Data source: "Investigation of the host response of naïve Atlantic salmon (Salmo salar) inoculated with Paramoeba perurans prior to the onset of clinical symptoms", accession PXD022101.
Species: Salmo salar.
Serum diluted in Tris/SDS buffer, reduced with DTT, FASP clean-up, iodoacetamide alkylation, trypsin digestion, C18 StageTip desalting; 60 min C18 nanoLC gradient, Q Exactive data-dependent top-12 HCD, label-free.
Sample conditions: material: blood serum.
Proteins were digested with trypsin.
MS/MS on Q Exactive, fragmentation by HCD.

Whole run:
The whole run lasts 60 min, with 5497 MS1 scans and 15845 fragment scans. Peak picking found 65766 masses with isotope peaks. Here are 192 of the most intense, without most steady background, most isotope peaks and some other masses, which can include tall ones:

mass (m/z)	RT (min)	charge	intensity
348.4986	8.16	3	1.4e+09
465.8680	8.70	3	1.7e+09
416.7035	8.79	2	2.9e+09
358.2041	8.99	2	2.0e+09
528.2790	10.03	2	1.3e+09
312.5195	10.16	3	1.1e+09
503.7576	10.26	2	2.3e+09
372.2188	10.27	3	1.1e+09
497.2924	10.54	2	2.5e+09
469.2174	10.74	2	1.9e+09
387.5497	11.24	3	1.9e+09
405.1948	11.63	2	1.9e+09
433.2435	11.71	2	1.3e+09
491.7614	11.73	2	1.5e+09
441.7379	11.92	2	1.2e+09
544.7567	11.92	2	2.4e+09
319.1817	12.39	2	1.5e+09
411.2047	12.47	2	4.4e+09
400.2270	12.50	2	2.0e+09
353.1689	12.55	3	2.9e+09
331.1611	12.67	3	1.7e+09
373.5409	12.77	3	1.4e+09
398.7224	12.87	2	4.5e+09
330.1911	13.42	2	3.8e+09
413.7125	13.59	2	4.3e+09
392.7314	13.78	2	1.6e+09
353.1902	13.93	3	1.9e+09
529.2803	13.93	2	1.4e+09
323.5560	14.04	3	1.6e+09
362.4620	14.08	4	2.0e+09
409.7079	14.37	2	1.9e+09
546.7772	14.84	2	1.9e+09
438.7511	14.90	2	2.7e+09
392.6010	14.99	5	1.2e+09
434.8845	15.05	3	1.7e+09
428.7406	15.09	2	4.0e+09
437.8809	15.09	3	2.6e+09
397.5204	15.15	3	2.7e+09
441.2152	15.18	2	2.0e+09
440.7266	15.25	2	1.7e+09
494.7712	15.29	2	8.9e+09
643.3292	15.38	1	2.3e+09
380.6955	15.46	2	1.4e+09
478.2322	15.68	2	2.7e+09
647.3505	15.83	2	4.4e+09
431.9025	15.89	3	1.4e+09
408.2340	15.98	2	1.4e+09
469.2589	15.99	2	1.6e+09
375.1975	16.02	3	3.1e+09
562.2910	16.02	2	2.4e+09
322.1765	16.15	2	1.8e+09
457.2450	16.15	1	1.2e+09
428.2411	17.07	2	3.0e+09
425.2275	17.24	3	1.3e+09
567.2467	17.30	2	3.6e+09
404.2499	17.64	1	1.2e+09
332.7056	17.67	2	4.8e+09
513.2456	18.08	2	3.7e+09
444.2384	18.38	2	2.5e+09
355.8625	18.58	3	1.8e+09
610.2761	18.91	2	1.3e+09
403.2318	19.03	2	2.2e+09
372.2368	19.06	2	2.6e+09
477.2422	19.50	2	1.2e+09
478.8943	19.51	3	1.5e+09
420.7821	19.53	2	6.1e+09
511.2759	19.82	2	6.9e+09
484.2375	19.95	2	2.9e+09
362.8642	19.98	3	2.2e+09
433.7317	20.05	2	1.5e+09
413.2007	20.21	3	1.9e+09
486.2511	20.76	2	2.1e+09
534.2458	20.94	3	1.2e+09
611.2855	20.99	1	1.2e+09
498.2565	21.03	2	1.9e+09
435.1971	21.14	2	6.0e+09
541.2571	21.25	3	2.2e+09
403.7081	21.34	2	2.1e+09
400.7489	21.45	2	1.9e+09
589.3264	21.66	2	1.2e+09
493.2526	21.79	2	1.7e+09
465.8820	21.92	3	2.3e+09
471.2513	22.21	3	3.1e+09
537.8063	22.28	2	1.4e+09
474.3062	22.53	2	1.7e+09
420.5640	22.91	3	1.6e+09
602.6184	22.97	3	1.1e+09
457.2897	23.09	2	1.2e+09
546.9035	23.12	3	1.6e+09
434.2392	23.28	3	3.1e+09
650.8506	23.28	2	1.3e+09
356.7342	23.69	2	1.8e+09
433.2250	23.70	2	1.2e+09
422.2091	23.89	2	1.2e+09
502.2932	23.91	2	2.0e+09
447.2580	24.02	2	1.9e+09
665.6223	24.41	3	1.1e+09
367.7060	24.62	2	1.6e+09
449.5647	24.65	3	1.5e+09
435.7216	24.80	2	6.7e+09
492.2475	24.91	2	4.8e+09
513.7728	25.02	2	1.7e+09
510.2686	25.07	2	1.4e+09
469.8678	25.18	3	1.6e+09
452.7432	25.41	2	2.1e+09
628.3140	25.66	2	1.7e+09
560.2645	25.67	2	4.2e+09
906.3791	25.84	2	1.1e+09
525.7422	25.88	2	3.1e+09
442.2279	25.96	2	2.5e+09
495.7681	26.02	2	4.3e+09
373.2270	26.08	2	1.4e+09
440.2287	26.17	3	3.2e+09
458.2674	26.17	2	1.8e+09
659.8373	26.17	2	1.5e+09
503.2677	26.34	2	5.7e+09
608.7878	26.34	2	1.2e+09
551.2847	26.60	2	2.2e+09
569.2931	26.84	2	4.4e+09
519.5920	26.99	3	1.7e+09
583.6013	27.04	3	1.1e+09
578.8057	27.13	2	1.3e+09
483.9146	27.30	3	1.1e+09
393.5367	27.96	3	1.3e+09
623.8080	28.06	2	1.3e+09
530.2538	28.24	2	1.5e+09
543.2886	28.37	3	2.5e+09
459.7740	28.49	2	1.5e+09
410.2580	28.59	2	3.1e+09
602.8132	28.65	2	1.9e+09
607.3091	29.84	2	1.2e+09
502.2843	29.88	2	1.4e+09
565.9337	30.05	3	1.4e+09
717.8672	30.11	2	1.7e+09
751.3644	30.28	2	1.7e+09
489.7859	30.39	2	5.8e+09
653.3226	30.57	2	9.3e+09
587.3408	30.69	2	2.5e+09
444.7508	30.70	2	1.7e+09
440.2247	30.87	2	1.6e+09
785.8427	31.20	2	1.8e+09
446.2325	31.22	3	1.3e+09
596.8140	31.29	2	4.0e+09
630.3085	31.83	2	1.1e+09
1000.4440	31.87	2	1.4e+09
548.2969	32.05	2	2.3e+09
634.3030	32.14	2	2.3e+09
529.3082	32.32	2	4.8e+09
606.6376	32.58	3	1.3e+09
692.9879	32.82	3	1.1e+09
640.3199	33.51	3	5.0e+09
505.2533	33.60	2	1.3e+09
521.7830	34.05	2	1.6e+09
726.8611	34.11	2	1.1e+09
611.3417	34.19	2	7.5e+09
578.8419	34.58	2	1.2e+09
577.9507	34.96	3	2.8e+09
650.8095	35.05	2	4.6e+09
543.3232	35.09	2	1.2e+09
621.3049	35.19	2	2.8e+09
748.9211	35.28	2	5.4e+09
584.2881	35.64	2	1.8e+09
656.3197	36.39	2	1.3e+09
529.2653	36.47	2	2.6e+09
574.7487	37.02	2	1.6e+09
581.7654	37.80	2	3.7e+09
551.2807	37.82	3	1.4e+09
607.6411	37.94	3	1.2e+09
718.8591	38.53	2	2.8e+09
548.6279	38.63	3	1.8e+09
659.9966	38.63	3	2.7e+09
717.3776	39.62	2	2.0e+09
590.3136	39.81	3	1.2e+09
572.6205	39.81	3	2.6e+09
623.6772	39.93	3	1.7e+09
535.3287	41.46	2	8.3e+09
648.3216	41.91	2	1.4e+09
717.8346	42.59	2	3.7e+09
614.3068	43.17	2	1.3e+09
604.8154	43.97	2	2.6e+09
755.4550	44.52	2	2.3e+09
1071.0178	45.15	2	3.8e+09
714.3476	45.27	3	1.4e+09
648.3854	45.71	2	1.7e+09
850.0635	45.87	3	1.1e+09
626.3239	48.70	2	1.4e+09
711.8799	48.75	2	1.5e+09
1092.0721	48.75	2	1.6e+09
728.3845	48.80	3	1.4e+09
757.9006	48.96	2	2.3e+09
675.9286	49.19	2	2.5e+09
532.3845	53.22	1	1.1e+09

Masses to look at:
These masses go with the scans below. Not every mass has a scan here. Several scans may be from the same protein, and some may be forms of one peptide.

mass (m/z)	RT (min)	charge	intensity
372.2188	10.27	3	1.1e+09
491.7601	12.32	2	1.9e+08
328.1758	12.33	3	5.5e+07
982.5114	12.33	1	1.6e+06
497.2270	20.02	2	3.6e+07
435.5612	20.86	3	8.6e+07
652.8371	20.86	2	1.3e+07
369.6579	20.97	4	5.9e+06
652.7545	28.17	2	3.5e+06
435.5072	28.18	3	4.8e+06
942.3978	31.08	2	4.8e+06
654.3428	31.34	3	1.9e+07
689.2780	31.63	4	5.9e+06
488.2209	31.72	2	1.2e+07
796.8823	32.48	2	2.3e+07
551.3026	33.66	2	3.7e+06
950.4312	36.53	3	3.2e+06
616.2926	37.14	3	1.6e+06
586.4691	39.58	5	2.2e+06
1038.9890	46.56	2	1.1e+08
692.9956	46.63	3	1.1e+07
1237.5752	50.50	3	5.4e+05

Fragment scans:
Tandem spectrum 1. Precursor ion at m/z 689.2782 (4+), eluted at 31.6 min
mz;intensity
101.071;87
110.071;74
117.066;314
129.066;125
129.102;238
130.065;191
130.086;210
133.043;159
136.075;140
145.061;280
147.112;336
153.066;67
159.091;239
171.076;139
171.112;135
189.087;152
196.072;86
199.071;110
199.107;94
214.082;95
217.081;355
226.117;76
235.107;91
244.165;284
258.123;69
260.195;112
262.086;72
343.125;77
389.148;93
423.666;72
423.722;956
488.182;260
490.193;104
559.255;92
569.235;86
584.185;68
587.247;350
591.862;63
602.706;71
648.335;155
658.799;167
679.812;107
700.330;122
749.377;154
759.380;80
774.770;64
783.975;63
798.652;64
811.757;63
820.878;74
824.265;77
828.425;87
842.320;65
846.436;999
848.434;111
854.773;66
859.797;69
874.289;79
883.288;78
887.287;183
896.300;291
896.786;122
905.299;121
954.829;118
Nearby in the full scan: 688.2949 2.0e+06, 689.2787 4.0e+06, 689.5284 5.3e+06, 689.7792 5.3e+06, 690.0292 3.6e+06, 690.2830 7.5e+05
Assignments: 147.112 = y1 +K, 260.195 = y2 +I, 648.335 = y5 +C[+57.0215]EV, 749.377 = y6 +T, 846.436 = y7 +P, 423.722 = y7^2, 145.061 = b2 +GS, 854.773 = b15^2, 905.299 = b16^2 +T, 954.829 = b17^2 +V, 129.102 = y1-H2O, 130.086 = y1-NH3, 828.425 = y7-H2O, 214.082 = b3-H2O, 896.300 = b16-H2O^2, 896.786 = b16-NH3^2, 117.066 = a2, 171.076 = ST-H2O internal, 171.112 = PT-CO internal, 189.087 = ST internal, 199.107 = PT internal, 262.086 = TC[+57.0215] internal, 389.148 = C[+57.0215]EV internal, 488.182 = PTC[+57.0215]E internal, 490.193 = EWSS internal, 587.247 = PTC[+57.0215]EV internal, 700.330 = PTC[+57.0215]EVI internal, 133.043 = immonium C(cam), 159.091 = immonium W
First choice: GSSEMDC[+57.0215]NDKGEWSSTVPTC[+57.0215]EVIK + a calcium ion in place of two protons (+37.947 Da) (site open) (0.40)

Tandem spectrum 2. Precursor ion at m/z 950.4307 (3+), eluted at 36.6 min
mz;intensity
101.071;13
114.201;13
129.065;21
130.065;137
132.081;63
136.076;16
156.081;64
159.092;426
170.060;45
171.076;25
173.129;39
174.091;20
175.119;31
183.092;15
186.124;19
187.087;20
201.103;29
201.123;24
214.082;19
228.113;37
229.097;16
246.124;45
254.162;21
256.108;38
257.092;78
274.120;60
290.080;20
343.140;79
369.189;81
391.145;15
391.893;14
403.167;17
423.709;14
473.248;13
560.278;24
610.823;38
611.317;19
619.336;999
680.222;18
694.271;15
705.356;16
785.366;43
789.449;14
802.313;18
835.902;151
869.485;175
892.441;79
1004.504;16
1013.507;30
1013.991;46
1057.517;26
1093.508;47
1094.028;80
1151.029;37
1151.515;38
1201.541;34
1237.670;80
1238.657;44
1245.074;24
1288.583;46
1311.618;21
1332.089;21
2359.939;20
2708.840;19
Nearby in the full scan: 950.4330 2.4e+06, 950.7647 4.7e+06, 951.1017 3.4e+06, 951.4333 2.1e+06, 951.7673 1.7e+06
Assignments: 175.119 = y1 +R, 473.248 = y4 +SPN, 560.278 = y5 +S, 869.485 = y8 +PLV, 1237.670 = y11 +PRD, 619.336 = y11^2, 705.356 = y13^2 +GD, 785.366 = y14^2 +C[+57.0215], 835.902 = y15^2 +T, 892.441 = y16^2 +I, 1013.507 = y18^2 +EL, 1093.508 = y19^2 +C[+57.0215], 1151.029 = y20^2 +D, 1201.541 = y21^2 +T, 1245.074 = y22^2 +S, 1288.583 = y23^2 +S, 1332.089 = y24^2 +S, 274.120 = b2 +WS, 369.189 = y3-NH3, 610.823 = y11-NH3^2, 1004.504 = y18-H2O^2, 256.108 = b2-H2O, 343.140 = b3-H2O, 246.124 = a2, 254.162 = PR internal, 290.080 = C[+57.0215]E internal, 391.145 = SSTD internal, 403.167 = C[+57.0215]EL internal, 159.092 = immonium W
First choice: WSSSTDC[+57.0215]ELITC[+57.0215]GDPRDPLVSSPNR (0.99)

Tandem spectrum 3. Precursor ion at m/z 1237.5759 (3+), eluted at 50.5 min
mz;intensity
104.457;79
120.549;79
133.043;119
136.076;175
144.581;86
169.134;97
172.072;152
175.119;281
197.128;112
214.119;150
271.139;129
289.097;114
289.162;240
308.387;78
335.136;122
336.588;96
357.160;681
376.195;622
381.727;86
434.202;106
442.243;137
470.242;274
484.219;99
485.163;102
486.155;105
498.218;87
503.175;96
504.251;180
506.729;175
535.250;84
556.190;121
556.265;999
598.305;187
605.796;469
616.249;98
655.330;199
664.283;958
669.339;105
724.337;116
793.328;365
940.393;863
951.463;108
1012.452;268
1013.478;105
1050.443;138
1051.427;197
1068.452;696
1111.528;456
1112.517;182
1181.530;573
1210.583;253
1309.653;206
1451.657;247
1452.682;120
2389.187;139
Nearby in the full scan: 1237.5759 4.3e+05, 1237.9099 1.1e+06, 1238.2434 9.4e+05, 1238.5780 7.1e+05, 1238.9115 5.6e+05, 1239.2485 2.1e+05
Assignments: 175.119 = y1 +R, 289.162 = y2 +N, 376.195 = y3 +S, 504.251 = y4 +Q, 664.283 = y5 +C[+57.0215], 793.328 = y6 +E, 940.393 = y7 +F, 1068.452 = y8 +Q, 1181.530 = y9 +I, 1451.657 = y12 +GNV, 357.160 = b3 +C[+57.0215]PV, 470.242 = b4 +I, 598.305 = b5 +Q, 669.339 = b6 +A, 1012.452 = b9 +NDN, 1111.528 = b10 +V, 1210.583 = b11 +V, 1309.653 = b12 +V, 1050.443 = y8-H2O, 1051.427 = y8-NH3, 133.043 = a1, 169.134 = PV-CO internal, 172.072 = GN internal, 197.128 = PV internal, 214.119 = NV internal, 271.139 = GNV internal, 289.097 = C[+57.0215]Q internal, 335.136 = YGN internal, 434.202 = YGNV internal, 136.076 = immonium Y
First choice: C[+57.0215]PVIQANDNVVVIGNSEDATYGNVIQFEC[+57.0215]QSNR (0.99)

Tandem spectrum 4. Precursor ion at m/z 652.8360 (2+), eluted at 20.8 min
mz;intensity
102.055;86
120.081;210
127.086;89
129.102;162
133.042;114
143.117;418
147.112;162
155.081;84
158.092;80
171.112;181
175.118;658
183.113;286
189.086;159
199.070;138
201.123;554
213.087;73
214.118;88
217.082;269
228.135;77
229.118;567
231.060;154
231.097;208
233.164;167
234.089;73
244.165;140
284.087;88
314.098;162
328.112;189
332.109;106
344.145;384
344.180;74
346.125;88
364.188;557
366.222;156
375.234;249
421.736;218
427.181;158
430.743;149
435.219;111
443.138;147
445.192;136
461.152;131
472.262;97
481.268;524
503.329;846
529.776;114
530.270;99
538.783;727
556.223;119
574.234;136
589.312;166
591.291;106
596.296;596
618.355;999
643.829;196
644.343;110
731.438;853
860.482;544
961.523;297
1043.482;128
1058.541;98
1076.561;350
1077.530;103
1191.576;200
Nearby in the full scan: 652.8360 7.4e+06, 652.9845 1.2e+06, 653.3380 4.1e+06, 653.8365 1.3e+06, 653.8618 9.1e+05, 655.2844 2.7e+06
Assignments: 175.118 = y1 +R, 375.234 = y3 +TV, 503.329 = y4 +K, 618.355 = y5 +D, 731.438 = y6 +I, 366.222 = y6^2, 860.482 = y7 +E, 430.743 = y7^2, 961.523 = y8 +T, 481.268 = y8^2, 1076.561 = y9 +D, 538.783 = y9^2, 1191.576 = y10 +D, 596.296 = y10^2, 229.118 = b2 +LD, 344.145 = b3 +D, 445.192 = b4 +T, 574.234 = b5 +E, 158.092 = y1-NH3, 421.736 = y7-H2O^2, 472.262 = y8-H2O^2, 1058.541 = y9-H2O, 529.776 = y9-H2O^2, 530.270 = y9-NH3^2, 427.181 = b4-H2O, 556.223 = b5-H2O, 201.123 = a2, 643.829 = precursor-H2O^2, 189.086 = DT-CO internal, 199.070 = DT-H2O internal, 213.087 = TE-H2O internal, 217.082 = DT internal, 231.060 = DD internal, 231.097 = TE internal, 314.098 = DDT-H2O internal, 328.112 = DTE-H2O internal, 332.109 = DDT internal, 344.180 = TEI internal, 346.125 = DTE internal, 461.152 = DDTE internal, 102.055 = immonium E
First choice: LDDTEIDKTVR (0.99)

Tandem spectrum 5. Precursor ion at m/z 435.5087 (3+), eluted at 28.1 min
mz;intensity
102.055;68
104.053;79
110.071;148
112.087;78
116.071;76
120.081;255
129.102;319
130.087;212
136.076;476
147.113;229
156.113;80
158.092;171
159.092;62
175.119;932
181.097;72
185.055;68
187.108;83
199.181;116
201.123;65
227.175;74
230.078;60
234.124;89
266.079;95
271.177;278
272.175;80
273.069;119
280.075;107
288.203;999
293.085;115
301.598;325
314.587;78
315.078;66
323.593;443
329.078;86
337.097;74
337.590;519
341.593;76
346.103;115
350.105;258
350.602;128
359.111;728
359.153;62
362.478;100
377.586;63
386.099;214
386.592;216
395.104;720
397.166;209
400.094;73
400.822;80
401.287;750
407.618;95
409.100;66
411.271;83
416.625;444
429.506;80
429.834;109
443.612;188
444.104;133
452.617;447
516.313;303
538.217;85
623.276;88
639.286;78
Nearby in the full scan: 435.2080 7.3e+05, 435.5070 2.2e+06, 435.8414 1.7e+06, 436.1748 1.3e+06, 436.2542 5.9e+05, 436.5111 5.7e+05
Assignments: 175.119 = y1 +R, 288.203 = y2 +L, 401.287 = y3 +I, 516.313 = y4 +D, 538.217 = y8^2, 359.153 = y8^3, 397.166 = y9^3 +N, 230.078 = b2 +DN, 158.092 = y1-NH3, 271.177 = y2-NH3, 429.506 = precursor-H2O^3, 429.834 = precursor-NH3^3, 112.087 = immonium R-NH3, 136.076 = immonium Y
First choice: DNYNEDDILR + a calcium ion in place of two protons (+37.947 Da) (site open) (0.90)

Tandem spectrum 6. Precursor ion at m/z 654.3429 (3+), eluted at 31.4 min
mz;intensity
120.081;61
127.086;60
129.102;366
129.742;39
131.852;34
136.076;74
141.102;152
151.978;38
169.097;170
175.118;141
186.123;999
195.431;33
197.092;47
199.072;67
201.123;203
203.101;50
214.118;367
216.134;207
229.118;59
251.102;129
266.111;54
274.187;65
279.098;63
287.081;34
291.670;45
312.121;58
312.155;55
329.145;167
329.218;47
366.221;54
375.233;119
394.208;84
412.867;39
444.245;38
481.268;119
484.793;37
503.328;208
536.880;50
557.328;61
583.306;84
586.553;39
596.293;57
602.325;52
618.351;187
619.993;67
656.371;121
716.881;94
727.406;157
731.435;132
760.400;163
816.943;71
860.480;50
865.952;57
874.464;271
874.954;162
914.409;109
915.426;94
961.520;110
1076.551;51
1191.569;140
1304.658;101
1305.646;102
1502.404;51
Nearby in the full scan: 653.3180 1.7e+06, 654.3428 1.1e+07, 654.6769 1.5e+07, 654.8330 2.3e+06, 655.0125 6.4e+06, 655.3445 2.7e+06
Compared with scan 4, this peptide measures about 656.35 Da heavier. Shared peaks include scan 4's y6, y6^2, y7, y8, y8^2, y9, y10 and y10^2.
Assignments: 175.118 = y1 +R, 274.187 = y2 +V, 375.233 = y3 +T, 503.328 = y4 +K, 618.351 = y5 +D, 731.435 = y6 +I, 366.221 = y6^2, 860.480 = y7 +E, 961.520 = y8 +T, 481.268 = y8^2, 1076.551 = y9 +D, 1191.569 = y10 +D, 596.293 = y10^2, 1304.658 = y11 +L, 716.881 = y12^2 +K, 760.400 = y13^2 +S, 816.943 = y14^2 +I, 874.464 = y15^2 +D, 583.306 = y15^3, 214.118 = b2 +NV, 329.145 = b3 +D, 865.952 = y15-NH3^2, 197.092 = b2-NH3, 312.121 = b3-NH3, 186.123 = a2, 201.123 = IS internal, 216.134 = SK internal, 229.118 = DI internal, 329.218 = ISK internal, 444.245 = DISK internal
First choice: NVDISKLDDTEIDKTVR (0.99)

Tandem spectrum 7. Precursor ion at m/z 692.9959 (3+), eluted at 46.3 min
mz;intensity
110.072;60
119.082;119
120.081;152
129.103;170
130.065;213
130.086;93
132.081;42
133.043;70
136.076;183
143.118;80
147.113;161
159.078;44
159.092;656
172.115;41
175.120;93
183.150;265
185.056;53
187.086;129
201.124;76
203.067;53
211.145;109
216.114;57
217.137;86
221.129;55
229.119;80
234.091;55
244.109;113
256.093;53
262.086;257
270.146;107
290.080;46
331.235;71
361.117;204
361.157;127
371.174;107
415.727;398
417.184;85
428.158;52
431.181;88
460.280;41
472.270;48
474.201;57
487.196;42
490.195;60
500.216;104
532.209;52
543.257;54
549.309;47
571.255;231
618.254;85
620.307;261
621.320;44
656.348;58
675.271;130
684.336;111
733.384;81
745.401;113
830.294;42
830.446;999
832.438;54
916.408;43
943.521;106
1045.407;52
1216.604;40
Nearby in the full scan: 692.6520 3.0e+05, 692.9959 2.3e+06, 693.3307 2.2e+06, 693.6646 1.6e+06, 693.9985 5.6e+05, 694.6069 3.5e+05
Assignments: 147.113 = y1 +K, 331.235 = y3 +AL, 460.280 = y4 +E, 620.307 = y5 +C[+57.0215], 733.384 = y6 +I, 830.446 = y7 +P, 415.727 = y7^2, 943.521 = y8 +L, 472.270 = y8^2, 1216.604 = y11 +DSA, 262.086 = b2 +TC[+57.0215], 361.157 = b3 +V, 490.195 = b4 +E, 618.254 = b5 +Q, 675.271 = b6 +G, 129.103 = y1-H2O, 130.086 = y1-NH3, 1045.407 = b9-H2O, 234.091 = a2, 183.150 = LP-CO internal, 185.056 = DS-H2O internal, 201.124 = VE-CO internal, 203.067 = DS internal, 211.145 = LP internal, 216.114 = GW-CO internal, 229.119 = VE internal, 244.109 = GW internal, 290.080 = C[+57.0215]E internal, 361.117 = C[+57.0215]EA internal, 371.174 = PIC[+57.0215] internal, 474.201 = IC[+57.0215]EA internal, 487.196 = QGWD internal, 500.216 = PIC[+57.0215]E internal, 571.255 = PIC[+57.0215]EA internal, 684.336 = PIC[+57.0215]EAL internal, 133.043 = immonium C(cam), 159.092 = immonium W
First choice: TC[+57.0215]VEQGWDSALPIC[+57.0215]EALK (0.99)

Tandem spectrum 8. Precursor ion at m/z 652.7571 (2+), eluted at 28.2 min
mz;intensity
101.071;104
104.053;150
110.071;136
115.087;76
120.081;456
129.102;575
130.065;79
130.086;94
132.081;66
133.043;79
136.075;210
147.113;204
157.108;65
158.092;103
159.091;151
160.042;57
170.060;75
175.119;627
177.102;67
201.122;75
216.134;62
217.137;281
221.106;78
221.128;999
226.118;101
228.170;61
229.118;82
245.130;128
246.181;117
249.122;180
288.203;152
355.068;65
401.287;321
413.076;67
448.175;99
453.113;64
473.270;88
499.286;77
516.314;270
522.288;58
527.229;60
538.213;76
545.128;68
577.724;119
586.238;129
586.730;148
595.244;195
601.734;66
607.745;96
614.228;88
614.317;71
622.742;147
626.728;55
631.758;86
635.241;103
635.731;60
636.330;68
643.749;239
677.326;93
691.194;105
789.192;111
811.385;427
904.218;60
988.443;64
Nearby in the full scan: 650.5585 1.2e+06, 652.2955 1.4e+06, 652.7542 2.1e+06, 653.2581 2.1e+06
Assignments: none made
First choice: no confident match

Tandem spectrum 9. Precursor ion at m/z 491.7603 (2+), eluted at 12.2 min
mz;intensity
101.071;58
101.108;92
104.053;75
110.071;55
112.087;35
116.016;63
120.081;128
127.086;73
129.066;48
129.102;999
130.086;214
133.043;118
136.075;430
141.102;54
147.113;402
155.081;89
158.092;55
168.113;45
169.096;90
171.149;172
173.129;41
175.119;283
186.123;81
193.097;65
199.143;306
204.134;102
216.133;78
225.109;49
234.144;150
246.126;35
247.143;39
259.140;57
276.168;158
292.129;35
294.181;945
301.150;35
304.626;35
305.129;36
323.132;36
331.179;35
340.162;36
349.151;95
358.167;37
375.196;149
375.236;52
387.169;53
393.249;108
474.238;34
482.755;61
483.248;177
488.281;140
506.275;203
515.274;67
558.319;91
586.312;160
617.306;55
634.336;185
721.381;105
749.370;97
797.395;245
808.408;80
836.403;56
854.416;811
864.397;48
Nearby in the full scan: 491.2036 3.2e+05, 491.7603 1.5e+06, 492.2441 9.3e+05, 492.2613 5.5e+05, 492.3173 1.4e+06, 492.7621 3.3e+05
Assignments: 175.119 = y1 +R, 276.168 = y2 +T, 375.236 = y3 +V, 506.275 = y4 +M, 634.336 = y5 +Q, 797.395 = y6 +Y, 854.416 = y7 +G, 186.123 = b2 +KG, 808.408 = b7, 158.092 = y1-NH3, 259.140 = y2-NH3, 617.306 = y5-NH3, 836.403 = y7-H2O, 168.113 = b2-H2O, 169.096 = b2-NH3, 331.179 = b3-H2O, 101.108 = a1, 482.755 = precursor-H2O^2, 483.248 = precursor-NH3^2, 349.151 = GYQ internal, 101.071 = immonium Q, 104.053 = immonium M, 112.087 = immonium R-NH3, 136.075 = immonium Y
First choice: KGYQMVTR (0.99)

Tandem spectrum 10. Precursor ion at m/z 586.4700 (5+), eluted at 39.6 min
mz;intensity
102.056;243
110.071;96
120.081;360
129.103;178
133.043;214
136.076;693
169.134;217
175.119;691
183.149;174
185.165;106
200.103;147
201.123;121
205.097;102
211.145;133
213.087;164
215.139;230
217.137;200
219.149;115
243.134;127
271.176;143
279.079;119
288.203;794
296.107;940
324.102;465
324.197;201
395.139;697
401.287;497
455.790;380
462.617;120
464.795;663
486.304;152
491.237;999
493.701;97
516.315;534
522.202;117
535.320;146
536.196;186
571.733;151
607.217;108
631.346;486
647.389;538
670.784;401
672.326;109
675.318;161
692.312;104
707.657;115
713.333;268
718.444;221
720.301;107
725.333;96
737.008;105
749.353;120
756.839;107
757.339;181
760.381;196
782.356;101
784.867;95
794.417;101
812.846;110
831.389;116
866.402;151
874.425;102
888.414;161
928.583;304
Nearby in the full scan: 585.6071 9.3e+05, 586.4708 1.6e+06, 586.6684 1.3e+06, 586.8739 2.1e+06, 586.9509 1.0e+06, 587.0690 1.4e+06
Compared with scan 5, the neutral mass is about 1623.81 Da heavier. The peaks in common include scan 5's y1, y2, y3 and y4.
Assignments: 175.119 = y1 +R, 288.203 = y2 +L, 401.287 = y3 +I, 516.315 = y4 +D, 631.346 = y5 +D, 760.381 = y6 +E, 874.425 = y7 +N, 675.318 = y18^3, 713.333 = y19^3 +N, 737.008 = y20^3 +A, 324.102 = b2 +C[+57.0215]Y, 395.139 = b3 +A, 607.217 = b5 +PD, 720.301 = b6 +I, 271.176 = y2-NH3, 133.043 = a1, 296.107 = a2, 692.312 = a6, 213.087 = PD internal, 102.056 = immonium E, 136.076 = immonium Y
First choice: C[+57.0215]YAPDIANGAVIGPPKDNYNEDDILR and a potassium ion in place of a proton (+37.956 Da), position not fixed by the fragments (0.90)

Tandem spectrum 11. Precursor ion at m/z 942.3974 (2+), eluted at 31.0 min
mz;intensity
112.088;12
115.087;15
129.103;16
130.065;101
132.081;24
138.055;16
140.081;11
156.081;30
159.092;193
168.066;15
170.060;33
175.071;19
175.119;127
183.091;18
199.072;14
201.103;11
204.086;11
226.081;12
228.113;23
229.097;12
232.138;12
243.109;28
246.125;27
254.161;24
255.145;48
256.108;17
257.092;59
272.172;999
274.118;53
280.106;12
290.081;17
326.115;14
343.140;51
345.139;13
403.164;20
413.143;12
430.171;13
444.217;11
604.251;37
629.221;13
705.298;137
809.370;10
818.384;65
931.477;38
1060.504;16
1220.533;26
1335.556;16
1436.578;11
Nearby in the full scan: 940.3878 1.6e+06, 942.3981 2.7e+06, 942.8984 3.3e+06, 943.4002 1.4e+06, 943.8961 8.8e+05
Compared with scan 2, this peptide measures about 965.49 Da lighter. Shared peaks include scan 2's b2 and y1. Moved by the same mass: scan 2's y11 to 272.172 (y2 here).
Assignments: 175.119 = y1 +R, 272.172 = y2 +P, 444.217 = y4 +GD, 604.251 = y5 +C[+57.0215], 705.298 = y6 +T, 818.384 = y7 +I, 931.477 = y8 +L, 1060.504 = y9 +E, 1220.533 = y10 +C[+57.0215], 1335.556 = y11 +D, 274.118 = b2 +WS, 254.161 = y2-H2O, 255.145 = y2-NH3, 256.108 = b2-H2O, 343.140 = b3-H2O, 430.171 = b4-H2O, 246.125 = a2, 175.071 = SS internal, 290.081 = C[+57.0215]E internal, 403.164 = C[+57.0215]EL internal, 112.088 = immonium R-NH3, 159.092 = immonium W
First choice: WSSSTDC[+57.0215]ELITC[+57.0215]GDPR (0.99)

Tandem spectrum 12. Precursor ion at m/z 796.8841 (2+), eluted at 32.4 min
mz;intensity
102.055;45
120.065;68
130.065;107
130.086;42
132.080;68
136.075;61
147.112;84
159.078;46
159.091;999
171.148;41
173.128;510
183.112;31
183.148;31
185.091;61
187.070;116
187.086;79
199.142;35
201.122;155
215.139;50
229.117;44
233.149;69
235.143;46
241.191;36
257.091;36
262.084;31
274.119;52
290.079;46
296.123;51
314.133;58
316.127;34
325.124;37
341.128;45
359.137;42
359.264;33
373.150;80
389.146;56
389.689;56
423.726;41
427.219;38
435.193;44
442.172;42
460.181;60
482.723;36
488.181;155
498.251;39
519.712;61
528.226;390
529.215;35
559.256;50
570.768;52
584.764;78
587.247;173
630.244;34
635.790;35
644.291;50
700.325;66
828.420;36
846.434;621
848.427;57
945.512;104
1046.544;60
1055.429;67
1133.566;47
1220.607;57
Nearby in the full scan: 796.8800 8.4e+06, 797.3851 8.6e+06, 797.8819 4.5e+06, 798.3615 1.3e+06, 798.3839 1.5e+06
Assignments: 147.112 = y1 +K, 359.264 = y3 +VI, 846.434 = y7, 423.726 = y7^2, 945.512 = y8 +V, 1046.544 = y9 +T, 1133.566 = y10 +S, 1220.607 = y11 +S, 187.070 = b2 +GE, 373.150 = b3 +W, 460.181 = b4 +S, 130.086 = y1-NH3, 828.420 = y7-H2O, 442.172 = b4-H2O, 630.244 = b6-H2O, 159.078 = a2, 173.128 = TV-CO internal, 183.112 = TV-H2O internal, 201.122 = TV internal, 229.117 = EV internal, 262.084 = TC[+57.0215] internal, 274.119 = WS internal, 290.079 = C[+57.0215]E internal, 316.127 = EW internal, 341.128 = PTC[+57.0215]-H2O internal, 359.137 = PTC[+57.0215] internal, 389.146 = C[+57.0215]EV internal, 488.181 = PTC[+57.0215]E internal, 587.247 = PTC[+57.0215]EV internal, 700.325 = PTC[+57.0215]EVI internal, 102.055 = immonium E, 159.091 = immonium W
First choice: GEWSSTVPTC[+57.0215]EVIK (0.99)

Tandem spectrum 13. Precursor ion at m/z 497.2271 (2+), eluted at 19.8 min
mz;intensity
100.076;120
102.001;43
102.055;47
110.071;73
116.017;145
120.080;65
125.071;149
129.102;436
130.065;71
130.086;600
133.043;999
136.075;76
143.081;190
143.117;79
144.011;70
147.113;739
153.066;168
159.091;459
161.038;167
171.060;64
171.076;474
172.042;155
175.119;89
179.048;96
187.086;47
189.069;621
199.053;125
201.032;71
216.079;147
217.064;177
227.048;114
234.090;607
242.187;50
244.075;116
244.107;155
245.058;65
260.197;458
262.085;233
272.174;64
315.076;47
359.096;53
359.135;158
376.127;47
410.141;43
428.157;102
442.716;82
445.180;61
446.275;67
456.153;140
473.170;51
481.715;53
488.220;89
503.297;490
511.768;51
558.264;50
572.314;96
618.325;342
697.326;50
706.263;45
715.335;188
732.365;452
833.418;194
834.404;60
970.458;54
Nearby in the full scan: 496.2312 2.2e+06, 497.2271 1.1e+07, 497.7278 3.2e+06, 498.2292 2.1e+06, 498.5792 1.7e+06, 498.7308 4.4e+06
Assignments: 147.113 = y1 +K, 260.197 = y2 +I, 446.275 = y3 +W, 503.297 = y4 +G, 618.325 = y5 +N[+0.9840], 732.365 = y6 +N, 833.418 = y7 +T, 262.085 = b2 +C[+57.0215]T, 376.127 = b3 +N, 129.102 = y1-H2O, 130.086 = y1-NH3, 242.187 = y2-H2O, 715.335 = y6-NH3, 244.075 = b2-H2O, 133.043 = a1, 234.090 = a2, 488.220 = precursor-H2O^2, 244.107 = GW internal, 359.135 = N[+0.9840]GW internal, 159.091 = immonium W
First choice: C[+57.0215]TNN[+0.9840]GWIK (0.99)

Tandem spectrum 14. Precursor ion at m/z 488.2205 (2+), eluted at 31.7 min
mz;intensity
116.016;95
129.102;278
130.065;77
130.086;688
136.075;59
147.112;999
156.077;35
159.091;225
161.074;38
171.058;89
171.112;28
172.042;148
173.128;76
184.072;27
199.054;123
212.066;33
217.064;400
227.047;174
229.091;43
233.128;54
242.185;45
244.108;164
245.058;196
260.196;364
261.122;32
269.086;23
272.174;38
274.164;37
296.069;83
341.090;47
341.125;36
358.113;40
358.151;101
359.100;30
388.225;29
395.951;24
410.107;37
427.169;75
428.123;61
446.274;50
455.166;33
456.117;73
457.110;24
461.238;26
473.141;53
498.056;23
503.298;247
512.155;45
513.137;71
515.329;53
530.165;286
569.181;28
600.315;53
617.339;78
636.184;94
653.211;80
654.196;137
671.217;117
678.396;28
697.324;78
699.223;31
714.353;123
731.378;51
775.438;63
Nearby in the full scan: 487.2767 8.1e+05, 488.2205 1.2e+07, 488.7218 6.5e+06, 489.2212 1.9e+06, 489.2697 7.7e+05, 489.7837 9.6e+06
Compared with scan 13, this peptide measures about 18.01 Da lighter. Shared peaks include scan 13's y1, y2, y3 and y4.
Assignments: 147.112 = y1 +K, 260.196 = y2 +I, 446.274 = y3 +W, 503.298 = y4 +G, 617.339 = y5 +N, 731.378 = y6 +N, 245.058 = b2 +C[+39.9949]T, 359.100 = b3 +N, 473.141 = b4 +N, 530.165 = b5 +G, 129.102 = y1-H2O, 130.086 = y1-NH3, 242.185 = y2-H2O, 600.315 = y5-NH3, 714.353 = y6-NH3, 227.047 = b2-H2O, 341.090 = b3-H2O, 456.117 = b4-NH3, 512.155 = b5-H2O, 513.137 = b5-NH3, 699.223 = b6-NH3, 116.016 = a1, 217.064 = a2, 229.091 = NN internal, 244.108 = GW internal, 358.151 = NGW internal, 159.091 = immonium W
First choice: C[+39.9949]TNNGWIK (0.75)

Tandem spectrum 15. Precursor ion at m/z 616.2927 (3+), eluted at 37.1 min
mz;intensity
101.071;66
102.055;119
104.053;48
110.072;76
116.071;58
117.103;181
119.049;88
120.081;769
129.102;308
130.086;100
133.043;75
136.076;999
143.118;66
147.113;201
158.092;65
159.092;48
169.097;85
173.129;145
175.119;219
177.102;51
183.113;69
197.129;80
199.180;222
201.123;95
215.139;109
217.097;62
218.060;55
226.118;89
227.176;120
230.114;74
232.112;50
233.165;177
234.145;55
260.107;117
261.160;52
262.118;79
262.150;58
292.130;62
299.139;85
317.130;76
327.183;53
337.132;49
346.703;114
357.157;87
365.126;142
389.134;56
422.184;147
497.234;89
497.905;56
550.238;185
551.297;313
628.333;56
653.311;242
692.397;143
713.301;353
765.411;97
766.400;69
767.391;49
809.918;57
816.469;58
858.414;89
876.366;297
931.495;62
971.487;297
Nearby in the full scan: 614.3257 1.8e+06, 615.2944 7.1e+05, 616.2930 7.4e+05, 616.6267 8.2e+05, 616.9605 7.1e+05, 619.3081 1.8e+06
Assignments: 175.119 = y1 +R, 262.150 = y2 +S, 422.184 = y3 +C[+57.0215], 550.238 = y4 +Q, 713.301 = y5 +Y, 357.157 = y5^2, 876.366 = y6 +Y, 628.333 = b6, 858.414 = b8 +TE, 971.487 = b9 +L, 158.092 = y1-NH3, 497.234 = b5-H2O, 101.071 = immonium Q, 102.055 = immonium E, 133.043 = immonium C(cam), 136.076 = immonium Y
First choice: DDKGVITELYYQC[+57.0215]SR (0.99)

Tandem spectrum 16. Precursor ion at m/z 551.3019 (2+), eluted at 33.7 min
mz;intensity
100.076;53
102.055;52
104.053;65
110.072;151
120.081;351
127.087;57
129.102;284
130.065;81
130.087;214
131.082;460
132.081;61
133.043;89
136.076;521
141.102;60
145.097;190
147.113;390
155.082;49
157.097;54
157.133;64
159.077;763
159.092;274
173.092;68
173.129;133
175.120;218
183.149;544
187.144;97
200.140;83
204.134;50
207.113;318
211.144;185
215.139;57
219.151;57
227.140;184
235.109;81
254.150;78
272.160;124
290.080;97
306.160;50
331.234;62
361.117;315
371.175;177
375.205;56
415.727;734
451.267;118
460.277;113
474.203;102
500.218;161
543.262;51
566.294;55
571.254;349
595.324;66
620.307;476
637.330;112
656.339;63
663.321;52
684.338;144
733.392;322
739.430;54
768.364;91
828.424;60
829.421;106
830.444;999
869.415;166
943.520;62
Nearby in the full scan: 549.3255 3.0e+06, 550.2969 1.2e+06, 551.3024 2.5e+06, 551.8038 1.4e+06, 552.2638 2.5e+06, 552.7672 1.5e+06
Relative to scan 7, the neutral mass is about 975.38 Da lighter. Recurring here: scan 7's y1, y3, y4, y5, y6, y7, y7^2 and y8.
Assignments: 147.113 = y1 +K, 331.234 = y3 +AL, 460.277 = y4 +E, 620.307 = y5 +C[+57.0215], 733.392 = y6 +I, 830.444 = y7 +P, 415.727 = y7^2, 943.520 = y8 +L, 159.077 = b2 +SA, 272.160 = b3 +L, 129.102 = y1-H2O, 130.087 = y1-NH3, 254.150 = b3-H2O, 131.082 = a2, 183.149 = LP-CO internal, 211.144 = LP internal, 290.080 = C[+57.0215]E internal, 361.117 = C[+57.0215]EA internal, 371.175 = PIC[+57.0215] internal, 474.203 = IC[+57.0215]EA internal, 500.218 = PIC[+57.0215]E internal, 571.254 = PIC[+57.0215]EA internal, 684.338 = PIC[+57.0215]EAL internal, 102.055 = immonium E, 133.043 = immonium C(cam)
First choice: SALPIC[+57.0215]EALK (0.99)

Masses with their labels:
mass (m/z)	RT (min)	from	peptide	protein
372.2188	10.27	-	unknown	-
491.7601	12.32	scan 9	KGYQMVTR	Complement factor H (A0ABM3CBC1)
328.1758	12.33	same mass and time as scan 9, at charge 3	KGYQMVTR	Complement factor H (A0ABM3CBC1)
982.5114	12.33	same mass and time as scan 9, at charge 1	KGYQMVTR	Complement factor H (A0ABM3CBC1)
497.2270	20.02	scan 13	C[+57.0215]TNN[+0.9840]GWIK	Complement factor H (A0ABM3CBC1)
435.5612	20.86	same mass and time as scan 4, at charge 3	LDDTEIDKTVR	Complement factor H (A0ABM3CBC1)
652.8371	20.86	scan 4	LDDTEIDKTVR	Complement factor H (A0ABM3CBC1)
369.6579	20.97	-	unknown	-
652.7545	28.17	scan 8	unknown	-
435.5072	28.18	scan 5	DNYNEDDILR, carrying a calcium ion in place of two protons (+37.947 Da) at an undetermined site	Complement factor H (A0ABM3CBC1)
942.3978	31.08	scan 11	WSSSTDC[+57.0215]ELITC[+57.0215]GDPR	a variant or close relative of Complement factor H (A0ABM3CBC1)
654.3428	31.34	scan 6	NVDISKLDDTEIDKTVR	Complement factor H (A0ABM3CBC1)
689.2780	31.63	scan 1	GSSEMDC[+57.0215]NDKGEWSSTVPTC[+57.0215]EVIK with a calcium ion in place of two protons (+37.947 Da); the site is not settled (only a guess)	Complement factor H (A0ABM3CBC1), if the peptide is right
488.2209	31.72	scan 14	C[+39.9949]TNNGWIK (uncertain)	Complement factor H (A0ABM3CBC1), if the peptide is right
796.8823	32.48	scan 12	GEWSSTVPTC[+57.0215]EVIK	Complement factor H (A0ABM3CBC1)
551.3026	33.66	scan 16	SALPIC[+57.0215]EALK	Complement factor H (A0ABM3CBC1)
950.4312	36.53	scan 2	WSSSTDC[+57.0215]ELITC[+57.0215]GDPRDPLVSSPNR	a variant or close relative of Complement factor H (A0ABM3CBC1)
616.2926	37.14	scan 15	DDKGVITELYYQC[+57.0215]SR	a variant or close relative of Complement factor H (A0ABM3CBC1)
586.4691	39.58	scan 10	C[+57.0215]YAPDIANGAVIGPPKDNYNEDDILR, carrying a potassium ion in place of a proton (+37.956 Da) at an undetermined site	Complement factor H (A0ABM3CBC1)
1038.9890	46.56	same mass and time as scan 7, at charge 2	TC[+57.0215]VEQGWDSALPIC[+57.0215]EALK	Complement factor H (A0ABM3CBC1)
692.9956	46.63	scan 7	TC[+57.0215]VEQGWDSALPIC[+57.0215]EALK	Complement factor H (A0ABM3CBC1)
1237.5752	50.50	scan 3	C[+57.0215]PVIQANDNVVVIGNSEDATYGNVIQFEC[+57.0215]QSNR	Complement factor H (A0ABM3CBC1)

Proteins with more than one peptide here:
- Scans 2, 3, 4, 5, 6, 7, 9, 10, 11, 12, 13, 15 and 16: 13 peptides of Complement factor H (LOC106595673, A0ABM3CBC1) or of its close relatives. Scans 1 and 14 may belong here too.